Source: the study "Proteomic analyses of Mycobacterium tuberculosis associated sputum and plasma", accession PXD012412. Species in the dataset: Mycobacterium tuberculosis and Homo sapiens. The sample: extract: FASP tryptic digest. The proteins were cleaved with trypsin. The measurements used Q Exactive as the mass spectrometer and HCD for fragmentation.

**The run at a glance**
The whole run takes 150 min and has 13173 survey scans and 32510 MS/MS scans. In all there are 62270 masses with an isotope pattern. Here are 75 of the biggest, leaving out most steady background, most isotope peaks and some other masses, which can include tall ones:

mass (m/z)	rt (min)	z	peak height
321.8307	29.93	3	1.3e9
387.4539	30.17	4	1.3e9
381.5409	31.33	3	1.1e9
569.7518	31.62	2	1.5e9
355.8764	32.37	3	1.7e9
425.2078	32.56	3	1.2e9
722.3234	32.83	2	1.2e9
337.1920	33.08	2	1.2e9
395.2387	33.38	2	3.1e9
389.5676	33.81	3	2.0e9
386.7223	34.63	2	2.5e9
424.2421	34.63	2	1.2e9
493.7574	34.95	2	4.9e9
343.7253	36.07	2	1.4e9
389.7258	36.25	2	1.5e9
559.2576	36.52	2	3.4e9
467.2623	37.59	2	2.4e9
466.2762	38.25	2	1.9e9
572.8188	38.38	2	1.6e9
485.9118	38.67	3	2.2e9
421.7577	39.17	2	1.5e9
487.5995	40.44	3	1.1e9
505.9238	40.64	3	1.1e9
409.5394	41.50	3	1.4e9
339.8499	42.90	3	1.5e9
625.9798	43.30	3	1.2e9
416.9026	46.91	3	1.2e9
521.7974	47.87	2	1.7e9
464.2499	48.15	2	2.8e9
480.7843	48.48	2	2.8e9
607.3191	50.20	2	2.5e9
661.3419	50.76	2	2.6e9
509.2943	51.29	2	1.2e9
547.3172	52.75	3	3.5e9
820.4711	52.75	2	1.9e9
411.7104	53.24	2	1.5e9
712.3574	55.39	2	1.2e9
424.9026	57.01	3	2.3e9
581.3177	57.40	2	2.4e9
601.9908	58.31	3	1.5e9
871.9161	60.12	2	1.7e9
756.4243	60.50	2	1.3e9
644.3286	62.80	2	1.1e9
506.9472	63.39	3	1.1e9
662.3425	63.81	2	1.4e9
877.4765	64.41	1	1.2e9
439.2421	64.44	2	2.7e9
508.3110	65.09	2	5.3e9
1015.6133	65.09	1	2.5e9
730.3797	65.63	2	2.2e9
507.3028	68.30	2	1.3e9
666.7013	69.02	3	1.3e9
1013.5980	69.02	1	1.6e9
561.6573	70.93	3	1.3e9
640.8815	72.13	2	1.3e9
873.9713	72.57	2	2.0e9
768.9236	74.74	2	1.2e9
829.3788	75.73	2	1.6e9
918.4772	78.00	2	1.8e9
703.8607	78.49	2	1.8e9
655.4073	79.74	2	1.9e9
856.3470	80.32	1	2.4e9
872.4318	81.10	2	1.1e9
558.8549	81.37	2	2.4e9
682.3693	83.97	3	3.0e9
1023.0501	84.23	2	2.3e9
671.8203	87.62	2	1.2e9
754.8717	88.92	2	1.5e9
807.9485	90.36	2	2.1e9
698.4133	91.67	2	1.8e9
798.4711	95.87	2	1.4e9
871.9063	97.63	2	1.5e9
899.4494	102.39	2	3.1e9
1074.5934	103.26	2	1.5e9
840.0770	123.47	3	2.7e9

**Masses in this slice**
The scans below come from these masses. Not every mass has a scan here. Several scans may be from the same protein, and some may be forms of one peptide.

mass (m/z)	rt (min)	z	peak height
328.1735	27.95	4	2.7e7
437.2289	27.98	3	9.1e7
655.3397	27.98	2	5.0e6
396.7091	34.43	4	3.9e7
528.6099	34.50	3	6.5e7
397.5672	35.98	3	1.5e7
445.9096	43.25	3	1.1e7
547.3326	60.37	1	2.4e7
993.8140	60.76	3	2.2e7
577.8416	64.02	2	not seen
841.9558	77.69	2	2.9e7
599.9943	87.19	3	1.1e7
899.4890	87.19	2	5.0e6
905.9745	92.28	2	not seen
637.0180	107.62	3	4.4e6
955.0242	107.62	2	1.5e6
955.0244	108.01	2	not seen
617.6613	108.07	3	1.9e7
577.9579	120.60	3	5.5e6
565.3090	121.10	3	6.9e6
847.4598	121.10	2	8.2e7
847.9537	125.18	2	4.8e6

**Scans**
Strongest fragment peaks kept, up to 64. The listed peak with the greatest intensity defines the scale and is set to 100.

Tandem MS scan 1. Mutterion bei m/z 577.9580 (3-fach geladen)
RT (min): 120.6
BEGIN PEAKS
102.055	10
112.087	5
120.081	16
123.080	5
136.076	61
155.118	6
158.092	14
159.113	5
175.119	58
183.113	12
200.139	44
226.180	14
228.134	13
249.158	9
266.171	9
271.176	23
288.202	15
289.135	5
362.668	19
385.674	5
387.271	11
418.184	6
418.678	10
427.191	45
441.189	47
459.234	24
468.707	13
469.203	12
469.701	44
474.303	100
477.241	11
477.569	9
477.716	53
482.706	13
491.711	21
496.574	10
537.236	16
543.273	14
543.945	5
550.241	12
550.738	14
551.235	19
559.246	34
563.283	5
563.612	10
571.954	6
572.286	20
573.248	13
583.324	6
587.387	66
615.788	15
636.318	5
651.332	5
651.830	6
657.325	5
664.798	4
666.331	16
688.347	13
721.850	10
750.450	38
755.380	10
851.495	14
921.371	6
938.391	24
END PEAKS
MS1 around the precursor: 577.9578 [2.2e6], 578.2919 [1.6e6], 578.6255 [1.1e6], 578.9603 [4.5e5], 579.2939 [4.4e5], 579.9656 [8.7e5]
Assignment: NLEPLFETYLSVLR with a calcium ion in place of two protons (+37.947 Da) (unlocalised) (confidence 0.90)
Assigned peaks:
m/z 175.12: y1
m/z 288.20: y2
m/z 387.27: y3
m/z 474.30: y4
m/z 587.39: y5
m/z 750.45: y6
m/z 851.50: y7
m/z 688.35: y11++
m/z 459.23: y11+++
m/z 228.13: b2
m/z 158.09: y1-NH3
m/z 271.18: y2-NH3
m/z 200.14: a2
m/z 571.95: p-H2O+++
m/z 572.29: p-NH3+++
m/z 102.06: immonium E
m/z 112.09: immonium R-NH3
m/z 120.08: immonium F
m/z 136.08: immonium Y

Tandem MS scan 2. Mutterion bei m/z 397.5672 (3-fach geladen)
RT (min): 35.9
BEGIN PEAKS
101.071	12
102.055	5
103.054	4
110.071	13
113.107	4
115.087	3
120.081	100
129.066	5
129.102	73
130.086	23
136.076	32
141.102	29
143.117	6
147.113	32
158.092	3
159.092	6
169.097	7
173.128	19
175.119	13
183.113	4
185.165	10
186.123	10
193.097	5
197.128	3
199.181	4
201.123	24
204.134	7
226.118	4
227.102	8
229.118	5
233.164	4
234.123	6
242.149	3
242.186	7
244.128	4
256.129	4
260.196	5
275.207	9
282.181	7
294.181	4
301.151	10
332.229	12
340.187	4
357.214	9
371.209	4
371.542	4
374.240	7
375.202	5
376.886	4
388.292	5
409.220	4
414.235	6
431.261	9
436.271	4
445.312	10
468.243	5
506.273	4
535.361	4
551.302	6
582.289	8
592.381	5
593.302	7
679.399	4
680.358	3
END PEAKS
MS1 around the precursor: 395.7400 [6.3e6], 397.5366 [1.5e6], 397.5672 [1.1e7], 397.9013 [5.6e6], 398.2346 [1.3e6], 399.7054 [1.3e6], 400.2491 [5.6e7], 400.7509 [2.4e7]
Assignment: KDLQNFLK(+57.02)K (confidence 0.70)
Assigned peaks:
m/z 147.11: y1
m/z 332.23: y2
m/z 445.31: y3
m/z 592.38: y4
m/z 244.13: b2
m/z 357.21: b3
m/z 129.10: y1-H2O
m/z 130.09: y1-NH3
m/z 226.12: b2-H2O
m/z 227.10: b2-NH3
m/z 340.19: b3-NH3
m/z 468.24: b4-NH3
m/z 582.29: b5-NH3
m/z 375.20: int NFL
m/z 101.07: immonium Q
m/z 120.08: immonium F

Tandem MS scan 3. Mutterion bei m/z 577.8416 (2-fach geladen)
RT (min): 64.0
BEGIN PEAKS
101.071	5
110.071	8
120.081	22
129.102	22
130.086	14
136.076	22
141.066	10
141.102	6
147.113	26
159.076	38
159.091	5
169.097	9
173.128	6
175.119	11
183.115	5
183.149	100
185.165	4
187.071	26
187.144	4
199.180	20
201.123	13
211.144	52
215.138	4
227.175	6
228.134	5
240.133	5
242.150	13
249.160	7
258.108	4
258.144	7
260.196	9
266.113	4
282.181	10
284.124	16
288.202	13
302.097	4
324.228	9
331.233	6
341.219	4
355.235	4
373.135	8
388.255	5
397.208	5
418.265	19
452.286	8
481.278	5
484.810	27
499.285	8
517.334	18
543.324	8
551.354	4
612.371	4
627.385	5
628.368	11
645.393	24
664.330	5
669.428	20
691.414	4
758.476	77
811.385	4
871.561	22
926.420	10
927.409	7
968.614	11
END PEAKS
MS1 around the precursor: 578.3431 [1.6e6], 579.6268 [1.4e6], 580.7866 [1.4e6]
Assignment: DAPVVRVSALK (confidence 0.90)
Assigned peaks:
m/z 147.11: y1
m/z 260.20: y2
m/z 331.23: y3
m/z 418.27: y4
m/z 517.33: y5
m/z 968.61: y9
m/z 484.81: y9++
m/z 187.07: b2
m/z 284.12: b3
m/z 129.10: y1-H2O
m/z 130.09: y1-NH3
m/z 266.11: b3-H2O
m/z 159.08: a2
m/z 240.13: int VSA-H2O
m/z 258.14: int VSA

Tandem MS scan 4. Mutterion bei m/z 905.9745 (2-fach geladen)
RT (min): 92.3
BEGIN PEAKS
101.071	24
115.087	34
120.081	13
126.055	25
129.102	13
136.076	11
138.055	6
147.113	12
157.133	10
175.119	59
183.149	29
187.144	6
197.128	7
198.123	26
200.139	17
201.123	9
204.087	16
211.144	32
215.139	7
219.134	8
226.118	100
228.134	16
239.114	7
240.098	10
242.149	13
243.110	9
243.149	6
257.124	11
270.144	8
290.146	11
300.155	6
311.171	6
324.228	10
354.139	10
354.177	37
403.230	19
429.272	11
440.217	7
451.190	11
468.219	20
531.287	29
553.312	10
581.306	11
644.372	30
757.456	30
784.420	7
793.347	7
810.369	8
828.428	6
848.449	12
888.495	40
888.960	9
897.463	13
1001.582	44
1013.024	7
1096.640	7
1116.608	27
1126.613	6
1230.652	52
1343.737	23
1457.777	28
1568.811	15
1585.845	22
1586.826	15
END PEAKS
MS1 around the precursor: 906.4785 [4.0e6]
Assignment: PQQNLNDLMLLQLDR (confidence 0.99)
Assigned peaks:
m/z 175.12: y1
m/z 290.15: y2
m/z 403.23: y3
m/z 531.29: y4
m/z 644.37: y5
m/z 757.46: y6
m/z 888.50: y7
m/z 1001.58: y8
m/z 1116.61: y9
m/z 1230.65: y10
m/z 1343.74: y11
m/z 1457.78: y12
m/z 1585.85: y13
m/z 226.12: b2
m/z 354.18: b3
m/z 468.22: b4
m/z 581.31: b5
m/z 810.37: b7
m/z 1568.81: y13-NH3
m/z 784.42: y13-H2O++
m/z 848.45: y14-H2O++
m/z 451.19: b4-NH3
m/z 793.35: b7-NH3
m/z 198.12: a2
m/z 553.31: a5
m/z 897.46: p-NH3++
m/z 200.14: int NL-CO
m/z 228.13: int NL
m/z 242.15: int LQ
m/z 243.11: int QN
m/z 257.12: int QQ
m/z 101.07: immonium Q

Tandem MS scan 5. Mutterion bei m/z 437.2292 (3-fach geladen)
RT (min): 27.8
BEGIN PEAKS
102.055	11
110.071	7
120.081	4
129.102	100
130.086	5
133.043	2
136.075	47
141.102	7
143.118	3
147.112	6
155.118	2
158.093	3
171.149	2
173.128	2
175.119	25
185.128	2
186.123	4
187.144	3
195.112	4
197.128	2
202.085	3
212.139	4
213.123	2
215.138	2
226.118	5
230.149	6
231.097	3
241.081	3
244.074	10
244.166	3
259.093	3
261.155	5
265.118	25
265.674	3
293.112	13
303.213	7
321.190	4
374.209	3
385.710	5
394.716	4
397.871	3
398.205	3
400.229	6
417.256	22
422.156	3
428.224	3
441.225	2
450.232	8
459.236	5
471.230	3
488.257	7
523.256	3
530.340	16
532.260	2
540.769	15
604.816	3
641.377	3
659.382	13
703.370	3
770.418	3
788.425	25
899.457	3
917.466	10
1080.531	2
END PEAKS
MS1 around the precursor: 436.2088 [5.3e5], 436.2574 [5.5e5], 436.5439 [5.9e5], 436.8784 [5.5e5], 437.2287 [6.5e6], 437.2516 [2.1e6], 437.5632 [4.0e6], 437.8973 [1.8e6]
Assignment: TKYEEEINKR (confidence 0.99)
Assigned peaks:
m/z 175.12: y1
m/z 303.21: y2
m/z 417.26: y3
m/z 530.34: y4
m/z 265.67: y4++
m/z 659.38: y5
m/z 788.43: y6
m/z 394.72: y6++
m/z 917.47: y7
m/z 459.24: y7++
m/z 1080.53: y8
m/z 540.77: y8++
m/z 604.82: y9++
m/z 230.15: b2
m/z 158.09: y1-NH3
m/z 400.23: y3-NH3
m/z 641.38: y5-H2O
m/z 321.19: y5-H2O++
m/z 770.42: y6-H2O
m/z 385.71: y6-H2O++
m/z 899.46: y7-H2O
m/z 450.23: y7-H2O++
m/z 532.26: y8-NH3++
m/z 212.14: b2-H2O
m/z 213.12: b2-NH3
m/z 231.10: int EE-CO
m/z 241.08: int EE-H2O
m/z 259.09: int EE
m/z 265.12: int YE-CO
m/z 293.11: int YE
m/z 422.16: int YEE
m/z 102.06: immonium E
m/z 136.08: immonium Y

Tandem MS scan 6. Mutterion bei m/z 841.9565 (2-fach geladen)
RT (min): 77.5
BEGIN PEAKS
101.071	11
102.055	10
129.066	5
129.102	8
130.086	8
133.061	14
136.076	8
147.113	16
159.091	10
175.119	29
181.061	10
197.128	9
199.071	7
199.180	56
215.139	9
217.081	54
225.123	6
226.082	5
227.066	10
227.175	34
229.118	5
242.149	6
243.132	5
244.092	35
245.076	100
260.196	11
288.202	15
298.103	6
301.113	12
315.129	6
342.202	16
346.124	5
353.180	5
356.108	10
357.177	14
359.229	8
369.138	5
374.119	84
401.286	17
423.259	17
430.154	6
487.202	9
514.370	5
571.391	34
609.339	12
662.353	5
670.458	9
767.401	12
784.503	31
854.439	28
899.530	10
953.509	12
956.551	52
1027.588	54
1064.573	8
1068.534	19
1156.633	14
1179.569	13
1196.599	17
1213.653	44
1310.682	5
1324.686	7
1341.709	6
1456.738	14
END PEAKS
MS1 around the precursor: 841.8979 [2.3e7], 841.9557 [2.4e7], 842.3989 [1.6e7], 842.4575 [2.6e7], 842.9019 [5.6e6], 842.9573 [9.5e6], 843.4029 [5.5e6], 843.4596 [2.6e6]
Assignment: LLDQGQ(+0.98)AGDNVGLLLR (confidence 0.99)
Assigned peaks:
m/z 175.12: y1
m/z 288.20: y2
m/z 401.29: y3
m/z 514.37: y4
m/z 571.39: y5
m/z 670.46: y6
m/z 784.50: y7
m/z 899.53: y8
m/z 956.55: y9
m/z 1027.59: y10
m/z 1156.63: y11
m/z 1213.65: y12
m/z 1341.71: y13
m/z 1456.74: y14
m/z 227.18: b2
m/z 342.20: b3
m/z 1324.69: y13-NH3
m/z 662.35: y13-H2O++
m/z 199.18: a2
m/z 129.07: int AG
m/z 229.12: int LD
m/z 244.09: int DQ
m/z 301.11: int DQG
m/z 315.13: int QGQ(+0.98)
m/z 357.18: int LDQ
m/z 430.15: int DQGQ(+0.98)
m/z 101.07: immonium Q

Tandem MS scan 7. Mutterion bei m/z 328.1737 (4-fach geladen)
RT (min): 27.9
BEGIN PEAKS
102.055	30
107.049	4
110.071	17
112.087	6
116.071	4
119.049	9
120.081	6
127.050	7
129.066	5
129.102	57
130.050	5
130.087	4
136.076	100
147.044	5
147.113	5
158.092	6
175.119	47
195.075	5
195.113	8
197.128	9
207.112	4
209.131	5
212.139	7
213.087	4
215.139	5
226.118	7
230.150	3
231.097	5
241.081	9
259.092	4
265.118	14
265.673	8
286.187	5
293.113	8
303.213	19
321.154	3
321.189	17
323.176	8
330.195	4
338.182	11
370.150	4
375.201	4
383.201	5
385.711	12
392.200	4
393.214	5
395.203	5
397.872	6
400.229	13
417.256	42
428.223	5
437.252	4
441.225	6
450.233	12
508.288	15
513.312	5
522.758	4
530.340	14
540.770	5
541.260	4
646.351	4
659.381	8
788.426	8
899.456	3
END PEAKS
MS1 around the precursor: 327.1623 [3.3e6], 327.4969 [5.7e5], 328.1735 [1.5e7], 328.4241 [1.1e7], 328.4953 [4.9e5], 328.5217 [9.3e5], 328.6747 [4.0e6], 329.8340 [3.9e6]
The same neutral mass as scan 5, in a different charge state and at about the same time. The peaks in common include that scan's y1, y2, y3, y4, y4++, y5, y6 and y8++.
Assignment: TKYEEEINKR (confidence 0.98)
Assigned peaks:
m/z 175.12: y1
m/z 303.21: y2
m/z 417.26: y3
m/z 209.13: y3++
m/z 530.34: y4
m/z 265.67: y4++
m/z 659.38: y5
m/z 330.20: y5++
m/z 788.43: y6
m/z 540.77: y8++
m/z 230.15: b2
m/z 393.21: b3
m/z 158.09: y1-NH3
m/z 286.19: y2-NH3
m/z 400.23: y3-NH3
m/z 513.31: y4-NH3
m/z 321.19: y5-H2O++
m/z 385.71: y6-H2O++
m/z 899.46: y7-H2O
m/z 450.23: y7-H2O++
m/z 212.14: b2-H2O
m/z 375.20: b3-H2O
m/z 231.10: int EE-CO
m/z 241.08: int EE-H2O
m/z 259.09: int EE
m/z 265.12: int YE-CO
m/z 293.11: int YE
m/z 102.06: immonium E
m/z 112.09: immonium R-NH3
m/z 136.08: immonium Y

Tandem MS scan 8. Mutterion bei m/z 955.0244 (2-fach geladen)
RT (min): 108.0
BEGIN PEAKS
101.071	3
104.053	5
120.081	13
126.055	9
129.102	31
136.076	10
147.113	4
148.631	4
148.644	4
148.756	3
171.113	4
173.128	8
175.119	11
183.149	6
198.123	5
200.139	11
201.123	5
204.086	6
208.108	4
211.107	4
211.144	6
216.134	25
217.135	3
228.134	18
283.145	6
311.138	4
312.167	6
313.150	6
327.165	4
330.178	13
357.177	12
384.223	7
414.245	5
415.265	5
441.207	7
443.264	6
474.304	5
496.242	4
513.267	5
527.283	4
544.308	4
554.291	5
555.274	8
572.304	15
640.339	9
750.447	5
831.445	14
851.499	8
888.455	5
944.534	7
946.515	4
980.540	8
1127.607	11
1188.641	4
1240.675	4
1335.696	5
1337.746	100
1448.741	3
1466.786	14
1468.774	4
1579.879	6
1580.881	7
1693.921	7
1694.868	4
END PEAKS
Against scan 1, this peptide measures about 177.18 Da heavier. Shared peaks include that scan's y1, y4, y6 and y7.
Assignment: SKNLEPLFETYLSVLR (confidence 0.99)
Assigned peaks:
m/z 175.12: y1
m/z 474.30: y4
m/z 750.45: y6
m/z 851.50: y7
m/z 980.54: y8
m/z 1127.61: y9
m/z 1337.75: y11
m/z 1466.79: y12
m/z 1579.88: y13
m/z 1693.92: y14
m/z 216.13: b2
m/z 330.18: b3
m/z 443.26: b4
m/z 572.30: b5
m/z 198.12: b2-H2O
m/z 312.17: b3-H2O
m/z 313.15: b3-NH3
m/z 554.29: b5-H2O
m/z 555.27: b5-NH3
m/z 415.27: a4
m/z 544.31: a5
m/z 946.52: p-NH3++
m/z 173.13: int LS-CO
m/z 183.15: int PL-CO
m/z 200.14: int NL-CO
m/z 201.12: int LS
m/z 211.14: int PL
m/z 228.13: int NL
m/z 357.18: int NLE
m/z 120.08: immonium F
m/z 136.08: immonium Y
m/z 217.14: b2 isotope
m/z 1580.88: y13 isotope

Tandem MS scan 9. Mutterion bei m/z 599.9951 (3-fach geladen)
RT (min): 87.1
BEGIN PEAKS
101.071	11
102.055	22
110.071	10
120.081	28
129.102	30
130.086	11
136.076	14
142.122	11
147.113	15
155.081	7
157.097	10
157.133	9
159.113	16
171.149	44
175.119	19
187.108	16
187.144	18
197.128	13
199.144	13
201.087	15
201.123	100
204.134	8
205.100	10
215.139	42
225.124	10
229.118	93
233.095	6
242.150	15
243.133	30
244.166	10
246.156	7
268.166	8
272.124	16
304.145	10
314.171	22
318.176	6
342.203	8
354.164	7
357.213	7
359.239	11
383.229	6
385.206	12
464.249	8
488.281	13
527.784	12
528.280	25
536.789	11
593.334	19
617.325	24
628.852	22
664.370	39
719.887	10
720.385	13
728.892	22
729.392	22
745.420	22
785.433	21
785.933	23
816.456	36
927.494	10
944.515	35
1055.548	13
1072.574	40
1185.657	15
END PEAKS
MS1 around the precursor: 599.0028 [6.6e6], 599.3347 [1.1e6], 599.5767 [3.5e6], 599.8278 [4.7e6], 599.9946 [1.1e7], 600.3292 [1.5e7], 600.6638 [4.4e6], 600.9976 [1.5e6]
Assignment: VELEAALQQAKEELAR (confidence 0.99)
Assigned peaks:
m/z 175.12: y1
m/z 246.16: y2
m/z 359.24: y3
m/z 488.28: y4
m/z 617.33: y5
m/z 745.42: y6
m/z 816.46: y7
m/z 944.52: y8
m/z 1072.57: y9
m/z 536.79: y9++
m/z 1185.66: y10
m/z 593.33: y10++
m/z 628.85: y11++
m/z 664.37: y12++
m/z 728.89: y13++
m/z 785.43: y14++
m/z 229.12: b2
m/z 342.20: b3
m/z 927.49: y8-NH3
m/z 464.25: y8-NH3++
m/z 1055.55: y9-NH3
m/z 527.78: y9-H2O++
m/z 528.28: y9-NH3++
m/z 719.89: y13-H2O++
m/z 201.12: a2
m/z 201.09: int EA
m/z 215.14: int EL-CO
m/z 225.12: int EL-H2O
m/z 242.15: int LQ
m/z 243.13: int EL
m/z 272.12: int EAA
m/z 314.17: int LEA
m/z 385.21: int LEAA
m/z 101.07: immonium Q
m/z 102.06: immonium E
m/z 720.39: y13-H2O++ isotope
m/z 729.39: y13++ isotope
m/z 785.93: y14++ isotope

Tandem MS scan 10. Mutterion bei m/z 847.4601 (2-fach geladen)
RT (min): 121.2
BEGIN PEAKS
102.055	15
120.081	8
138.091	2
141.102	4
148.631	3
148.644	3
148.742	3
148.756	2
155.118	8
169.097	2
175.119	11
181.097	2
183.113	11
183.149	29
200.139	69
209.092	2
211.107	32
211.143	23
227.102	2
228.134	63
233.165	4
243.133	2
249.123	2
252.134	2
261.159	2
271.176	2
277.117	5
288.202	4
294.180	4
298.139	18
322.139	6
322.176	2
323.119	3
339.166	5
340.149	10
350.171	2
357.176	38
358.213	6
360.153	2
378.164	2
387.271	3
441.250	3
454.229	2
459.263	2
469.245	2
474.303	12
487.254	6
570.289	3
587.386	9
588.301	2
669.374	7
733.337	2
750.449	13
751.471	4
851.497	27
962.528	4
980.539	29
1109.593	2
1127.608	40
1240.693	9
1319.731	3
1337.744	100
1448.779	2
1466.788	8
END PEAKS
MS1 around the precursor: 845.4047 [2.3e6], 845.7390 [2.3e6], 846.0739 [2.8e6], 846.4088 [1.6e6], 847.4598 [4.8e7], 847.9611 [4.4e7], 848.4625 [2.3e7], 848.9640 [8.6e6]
Against scan 1, this peptide measures about 37.95 Da lighter. The peaks in common include that scan's b2, y1, y2, y3, y4, y5, y6 and y7. Moved by the same mass, divided by the ion's charge: scan 1's y11++ to 669.37.
Assignment: NLEPLFETYLSVLR (confidence 0.99)
Assigned peaks:
m/z 175.12: y1
m/z 288.20: y2
m/z 387.27: y3
m/z 474.30: y4
m/z 587.39: y5
m/z 750.45: y6
m/z 851.50: y7
m/z 980.54: y8
m/z 1127.61: y9
m/z 1240.69: y10
m/z 1337.74: y11
m/z 669.37: y11++
m/z 1466.79: y12
m/z 228.13: b2
m/z 357.18: b3
m/z 454.23: b4
m/z 271.18: y2-NH3
m/z 962.53: y8-H2O
m/z 1109.59: y9-H2O
m/z 1319.73: y11-H2O
m/z 1448.78: y12-H2O
m/z 211.11: b2-NH3
m/z 339.17: b3-H2O
m/z 340.15: b3-NH3
m/z 200.14: a2
m/z 183.15: int PL-CO
m/z 209.09: int EP-H2O
m/z 211.14: int PL
m/z 227.10: int EP
m/z 233.17: int LF-CO
m/z 243.13: int LE
m/z 249.12: int FE-CO
m/z 261.16: int LF
m/z 277.12: int FE
m/z 358.21: int PLF
m/z 360.15: int FET-H2O
m/z 378.16: int FET
m/z 487.25: int EPLF
m/z 588.30: int PLFET
m/z 102.06: immonium E
m/z 120.08: immonium F

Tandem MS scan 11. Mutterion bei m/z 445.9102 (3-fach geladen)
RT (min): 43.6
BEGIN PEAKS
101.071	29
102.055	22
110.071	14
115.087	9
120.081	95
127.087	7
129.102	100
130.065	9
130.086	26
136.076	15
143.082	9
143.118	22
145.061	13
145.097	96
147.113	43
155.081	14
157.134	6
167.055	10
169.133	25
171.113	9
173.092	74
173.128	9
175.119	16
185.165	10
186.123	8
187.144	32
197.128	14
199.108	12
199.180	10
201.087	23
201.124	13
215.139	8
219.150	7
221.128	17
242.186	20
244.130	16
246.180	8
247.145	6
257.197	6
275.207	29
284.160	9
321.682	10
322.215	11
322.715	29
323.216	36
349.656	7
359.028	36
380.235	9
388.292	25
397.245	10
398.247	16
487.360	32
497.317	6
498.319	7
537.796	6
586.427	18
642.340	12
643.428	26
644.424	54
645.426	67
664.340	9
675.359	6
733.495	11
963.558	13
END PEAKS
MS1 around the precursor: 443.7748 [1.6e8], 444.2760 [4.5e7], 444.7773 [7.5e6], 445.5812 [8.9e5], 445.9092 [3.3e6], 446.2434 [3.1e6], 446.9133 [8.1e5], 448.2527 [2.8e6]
Assignment: TAAEN(+0.98)DFVVLKK (confidence 0.95)
Assigned peaks:
m/z 147.11: y1
m/z 275.21: y2
m/z 388.29: y3
m/z 487.36: y4
m/z 586.43: y5
m/z 733.50: y6
m/z 963.56: y8
m/z 173.09: b2
m/z 244.13: b3
m/z 129.10: y1-H2O
m/z 130.09: y1-NH3
m/z 257.20: y2-H2O
m/z 537.80: y9-H2O++
m/z 155.08: b2-H2O
m/z 145.10: a2
m/z 102.06: immonium E
m/z 120.08: immonium F

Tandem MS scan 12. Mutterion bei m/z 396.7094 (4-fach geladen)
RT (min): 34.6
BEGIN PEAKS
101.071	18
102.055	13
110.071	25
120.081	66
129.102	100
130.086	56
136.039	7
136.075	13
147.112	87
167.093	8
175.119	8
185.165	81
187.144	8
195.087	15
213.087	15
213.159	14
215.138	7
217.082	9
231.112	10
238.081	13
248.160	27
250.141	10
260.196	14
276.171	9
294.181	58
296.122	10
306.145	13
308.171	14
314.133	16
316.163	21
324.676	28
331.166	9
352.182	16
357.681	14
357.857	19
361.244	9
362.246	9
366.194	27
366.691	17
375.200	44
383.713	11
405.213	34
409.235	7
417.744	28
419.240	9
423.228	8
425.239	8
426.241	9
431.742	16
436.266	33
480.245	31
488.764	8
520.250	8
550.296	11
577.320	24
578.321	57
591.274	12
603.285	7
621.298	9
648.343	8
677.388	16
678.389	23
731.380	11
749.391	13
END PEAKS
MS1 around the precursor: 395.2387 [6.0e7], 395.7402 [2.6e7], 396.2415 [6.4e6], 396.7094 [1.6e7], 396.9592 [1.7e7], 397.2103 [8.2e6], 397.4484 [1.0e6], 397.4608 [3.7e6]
Assignment: KLGHPDTLNQGEFK (confidence 0.99)
Assigned peaks:
m/z 147.11: y1
m/z 294.18: y2
m/z 480.25: y4
m/z 436.27: b4
m/z 648.34: b6
m/z 324.68: b6++
m/z 749.39: b7
m/z 375.20: b7++
m/z 431.74: b8++
m/z 488.76: b9++
m/z 129.10: y1-H2O
m/z 130.09: y1-NH3
m/z 276.17: y2-H2O
m/z 405.21: y3-H2O
m/z 591.27: y5-NH3
m/z 419.24: b4-NH3
m/z 316.16: b6-NH3++
m/z 731.38: b7-H2O
m/z 366.19: b7-H2O++
m/z 366.69: b7-NH3++
m/z 167.09: int GH-CO
m/z 187.14: int TL-CO
m/z 195.09: int GH
m/z 213.09: int PD
m/z 215.14: int TL
m/z 217.08: int DT
m/z 296.12: int PDT-H2O
m/z 308.17: int LGH
m/z 314.13: int PDT
m/z 101.07: immonium Q
m/z 102.06: immonium E
m/z 110.07: immonium H
m/z 120.08: immonium F

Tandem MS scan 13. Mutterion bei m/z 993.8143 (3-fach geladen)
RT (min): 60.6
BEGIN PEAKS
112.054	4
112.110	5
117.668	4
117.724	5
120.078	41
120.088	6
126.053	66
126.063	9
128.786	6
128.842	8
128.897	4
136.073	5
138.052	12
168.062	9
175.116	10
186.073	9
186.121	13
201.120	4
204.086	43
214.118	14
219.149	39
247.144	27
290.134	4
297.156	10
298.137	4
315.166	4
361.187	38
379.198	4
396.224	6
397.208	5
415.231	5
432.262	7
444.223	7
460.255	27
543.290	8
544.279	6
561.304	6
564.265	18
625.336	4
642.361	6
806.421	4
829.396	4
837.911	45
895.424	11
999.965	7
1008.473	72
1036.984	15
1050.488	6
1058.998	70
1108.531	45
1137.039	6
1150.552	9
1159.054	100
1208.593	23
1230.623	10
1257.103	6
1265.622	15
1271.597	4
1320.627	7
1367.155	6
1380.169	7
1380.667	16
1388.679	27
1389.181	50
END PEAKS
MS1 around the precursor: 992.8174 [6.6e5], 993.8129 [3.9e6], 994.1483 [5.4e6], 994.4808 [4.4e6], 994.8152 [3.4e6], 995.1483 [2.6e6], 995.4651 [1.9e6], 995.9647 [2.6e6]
Assignment: FVN(+203.08)VTVTPEDQC(+57.02)RPNNVC(+57.02)TGVLTR (confidence 0.40)
Assigned peaks:
m/z 175.12: y1
m/z 806.42: y7
m/z 1230.62: y11
m/z 837.91: y14++
m/z 895.42: y15++
m/z 1008.47: y17++
m/z 1059.00: y18++
m/z 1108.53: y19++
m/z 1159.05: y20++
m/z 1208.59: y21++
m/z 1367.16: y22++
m/z 247.14: b2
m/z 564.27: b3
m/z 186.12: y3-H2O++
m/z 829.40: y14-NH3++
m/z 999.97: y17-NH3++
m/z 1050.49: y18-NH3++
m/z 1150.55: y20-NH3++
m/z 219.15: a2
m/z 214.12: int NV
m/z 120.08: immonium F

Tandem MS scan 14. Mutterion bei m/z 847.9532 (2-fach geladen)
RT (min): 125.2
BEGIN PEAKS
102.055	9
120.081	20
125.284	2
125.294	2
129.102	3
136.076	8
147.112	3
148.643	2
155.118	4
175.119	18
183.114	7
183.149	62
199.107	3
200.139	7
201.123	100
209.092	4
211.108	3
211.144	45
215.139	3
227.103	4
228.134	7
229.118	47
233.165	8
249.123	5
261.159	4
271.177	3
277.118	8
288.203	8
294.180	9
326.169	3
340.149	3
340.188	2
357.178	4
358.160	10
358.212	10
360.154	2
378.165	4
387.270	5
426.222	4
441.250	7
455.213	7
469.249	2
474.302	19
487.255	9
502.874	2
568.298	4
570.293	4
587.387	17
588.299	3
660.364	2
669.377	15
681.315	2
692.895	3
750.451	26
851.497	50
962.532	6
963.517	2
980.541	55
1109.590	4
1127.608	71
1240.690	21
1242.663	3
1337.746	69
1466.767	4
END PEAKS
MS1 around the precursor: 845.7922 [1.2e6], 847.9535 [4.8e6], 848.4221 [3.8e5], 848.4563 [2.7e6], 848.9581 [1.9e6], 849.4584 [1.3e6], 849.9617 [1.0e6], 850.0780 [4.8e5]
Relative to scan 10, the neutral mass is about 0.99 Da heavier. Shared peaks include that scan's y5, y6, y7, y8, y9, y10, y11 and y11++. Moved by the same mass: scan 10's b2 to 229.12, b3 to 358.16, b4 to 455.21.
Assignment: N(+0.98)LEPLFETYLSVLR (confidence 0.98)
Assigned peaks:
m/z 175.12: y1
m/z 288.20: y2
m/z 387.27: y3
m/z 474.30: y4
m/z 587.39: y5
m/z 750.45: y6
m/z 851.50: y7
m/z 980.54: y8
m/z 1127.61: y9
m/z 1240.69: y10
m/z 1337.75: y11
m/z 669.38: y11++
m/z 229.12: b2
m/z 358.16: b3
m/z 455.21: b4
m/z 568.30: b5
m/z 271.18: y2-NH3
m/z 962.53: y8-H2O
m/z 963.52: y8-NH3
m/z 1109.59: y9-H2O
m/z 660.36: y11-H2O++
m/z 211.11: b2-H2O
m/z 340.15: b3-H2O
m/z 201.12: a2
m/z 183.15: int PL-CO
m/z 199.11: int EP-CO
m/z 209.09: int EP-H2O
m/z 211.14: int PL
m/z 227.10: int EP
m/z 233.17: int LF-CO
m/z 249.12: int FE-CO
m/z 261.16: int LF
m/z 277.12: int FE
m/z 340.19: int LEP
m/z 358.21: int PLF
m/z 360.15: int FET-H2O
m/z 378.17: int FET
m/z 487.26: int EPLF
m/z 588.30: int PLFET
m/z 102.06: immonium E
m/z 120.08: immonium F
m/z 136.08: immonium Y

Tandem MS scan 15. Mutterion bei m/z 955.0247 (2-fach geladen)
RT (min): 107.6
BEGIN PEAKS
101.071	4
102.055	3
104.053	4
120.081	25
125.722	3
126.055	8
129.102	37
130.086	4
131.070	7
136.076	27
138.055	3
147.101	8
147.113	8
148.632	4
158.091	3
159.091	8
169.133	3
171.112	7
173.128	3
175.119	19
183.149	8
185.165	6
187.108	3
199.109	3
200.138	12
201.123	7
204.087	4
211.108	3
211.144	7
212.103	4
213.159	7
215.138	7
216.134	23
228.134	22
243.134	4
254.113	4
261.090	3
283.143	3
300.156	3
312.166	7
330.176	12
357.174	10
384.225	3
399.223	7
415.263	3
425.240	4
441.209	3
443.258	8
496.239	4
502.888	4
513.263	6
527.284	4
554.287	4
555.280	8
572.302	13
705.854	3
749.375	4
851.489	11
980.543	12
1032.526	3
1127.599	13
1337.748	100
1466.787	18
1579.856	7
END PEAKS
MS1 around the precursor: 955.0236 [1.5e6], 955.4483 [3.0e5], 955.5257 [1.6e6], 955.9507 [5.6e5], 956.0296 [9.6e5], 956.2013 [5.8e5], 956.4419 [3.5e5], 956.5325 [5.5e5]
The same precursor as scan 8 and at about the same time. The peaks in common include that scan's b5, y1, y7, y8, y9, y11, y12 and y13.
Assignment: SKNLEPLFETYLSVLR (confidence 0.99)
Assigned peaks:
m/z 175.12: y1
m/z 851.49: y7
m/z 980.54: y8
m/z 1127.60: y9
m/z 1337.75: y11
m/z 1466.79: y12
m/z 1579.86: y13
m/z 216.13: b2
m/z 330.18: b3
m/z 443.26: b4
m/z 572.30: b5
m/z 158.09: y1-NH3
m/z 199.11: b2-NH3
m/z 312.17: b3-H2O
m/z 554.29: b5-H2O
m/z 555.28: b5-NH3
m/z 415.26: a4
m/z 173.13: int LS-CO
m/z 183.15: int PL-CO
m/z 185.17: int VL-CO
m/z 187.11: int SV
m/z 200.14: int NL-CO
m/z 201.12: int LS
m/z 211.14: int PL
m/z 213.16: int VL
m/z 215.14: int LE-CO
m/z 228.13: int NL
m/z 243.13: int LE
m/z 357.17: int NLE
m/z 102.06: immonium E
m/z 120.08: immonium F
m/z 136.08: immonium Y

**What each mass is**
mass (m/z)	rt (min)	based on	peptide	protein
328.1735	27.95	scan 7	TKYEEEINKR	KRT4 (or a close relative), a contaminant
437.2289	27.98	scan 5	TKYEEEINKR	KRT4 (or a close relative), a contaminant
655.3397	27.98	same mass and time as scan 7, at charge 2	TKYEEEINKR	KRT4 (or a close relative), a contaminant
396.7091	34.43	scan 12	KLGHPDTLNQGEFK	S100A9
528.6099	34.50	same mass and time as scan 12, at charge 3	KLGHPDTLNQGEFK	S100A9
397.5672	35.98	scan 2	KDLQNFLK(+57.02)K (uncertain)	S100A9, if the peptide is right
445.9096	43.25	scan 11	TAAEN(+0.98)DFVVLKK	KRT4 (or a close relative), a contaminant
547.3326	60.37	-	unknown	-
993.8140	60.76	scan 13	FVN(+203.08)VTVTPEDQC(+57.02)RPNNVC(+57.02)TGVLTR (only a guess)	AZU1, if the peptide is right
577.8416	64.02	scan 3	DAPVVRVSALK	tuf
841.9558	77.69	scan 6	LLDQGQ(+0.98)AGDNVGLLLR	tuf
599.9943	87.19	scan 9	VELEAALQQAKEELAR	KRT4 (or a close relative), a contaminant
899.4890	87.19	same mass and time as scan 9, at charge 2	VELEAALQQAKEELAR	KRT4 (or a close relative), a contaminant
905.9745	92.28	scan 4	PQQNLNDLMLLQLDR	AZU1
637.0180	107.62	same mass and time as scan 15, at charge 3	SKNLEPLFETYLSVLR	KRT4 (or a close relative), a contaminant
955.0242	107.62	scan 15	SKNLEPLFETYLSVLR	KRT4 (or a close relative), a contaminant
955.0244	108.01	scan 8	SKNLEPLFETYLSVLR	KRT4 (or a close relative), a contaminant
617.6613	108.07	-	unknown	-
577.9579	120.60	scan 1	NLEPLFETYLSVLR plus a calcium ion in place of two protons (+37.947 Da), site not determined	KRT4 (or a close relative), a contaminant
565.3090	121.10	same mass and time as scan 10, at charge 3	NLEPLFETYLSVLR	KRT4 (or a close relative), a contaminant
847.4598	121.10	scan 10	NLEPLFETYLSVLR	KRT4 (or a close relative), a contaminant
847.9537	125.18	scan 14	N(+0.98)LEPLFETYLSVLR	KRT4 (or a close relative), a contaminant

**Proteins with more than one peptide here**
- Scans 1, 5, 7, 8, 9, 10, 11, 14 and 15: 5 peptides of Keratin, type II cytoskeletal 4 (KRT4, P19013), a common contaminant. These scans cover residues 181-196, 225-246 and 402-417 of its 520 residues.
- Scans 3 and 6: 2 peptides of Elongation factor Tu (tuf, P9WNN1, Mycobacterium tuberculosis). These scans cover residues 168-178 and 267-282 of its 396 residues.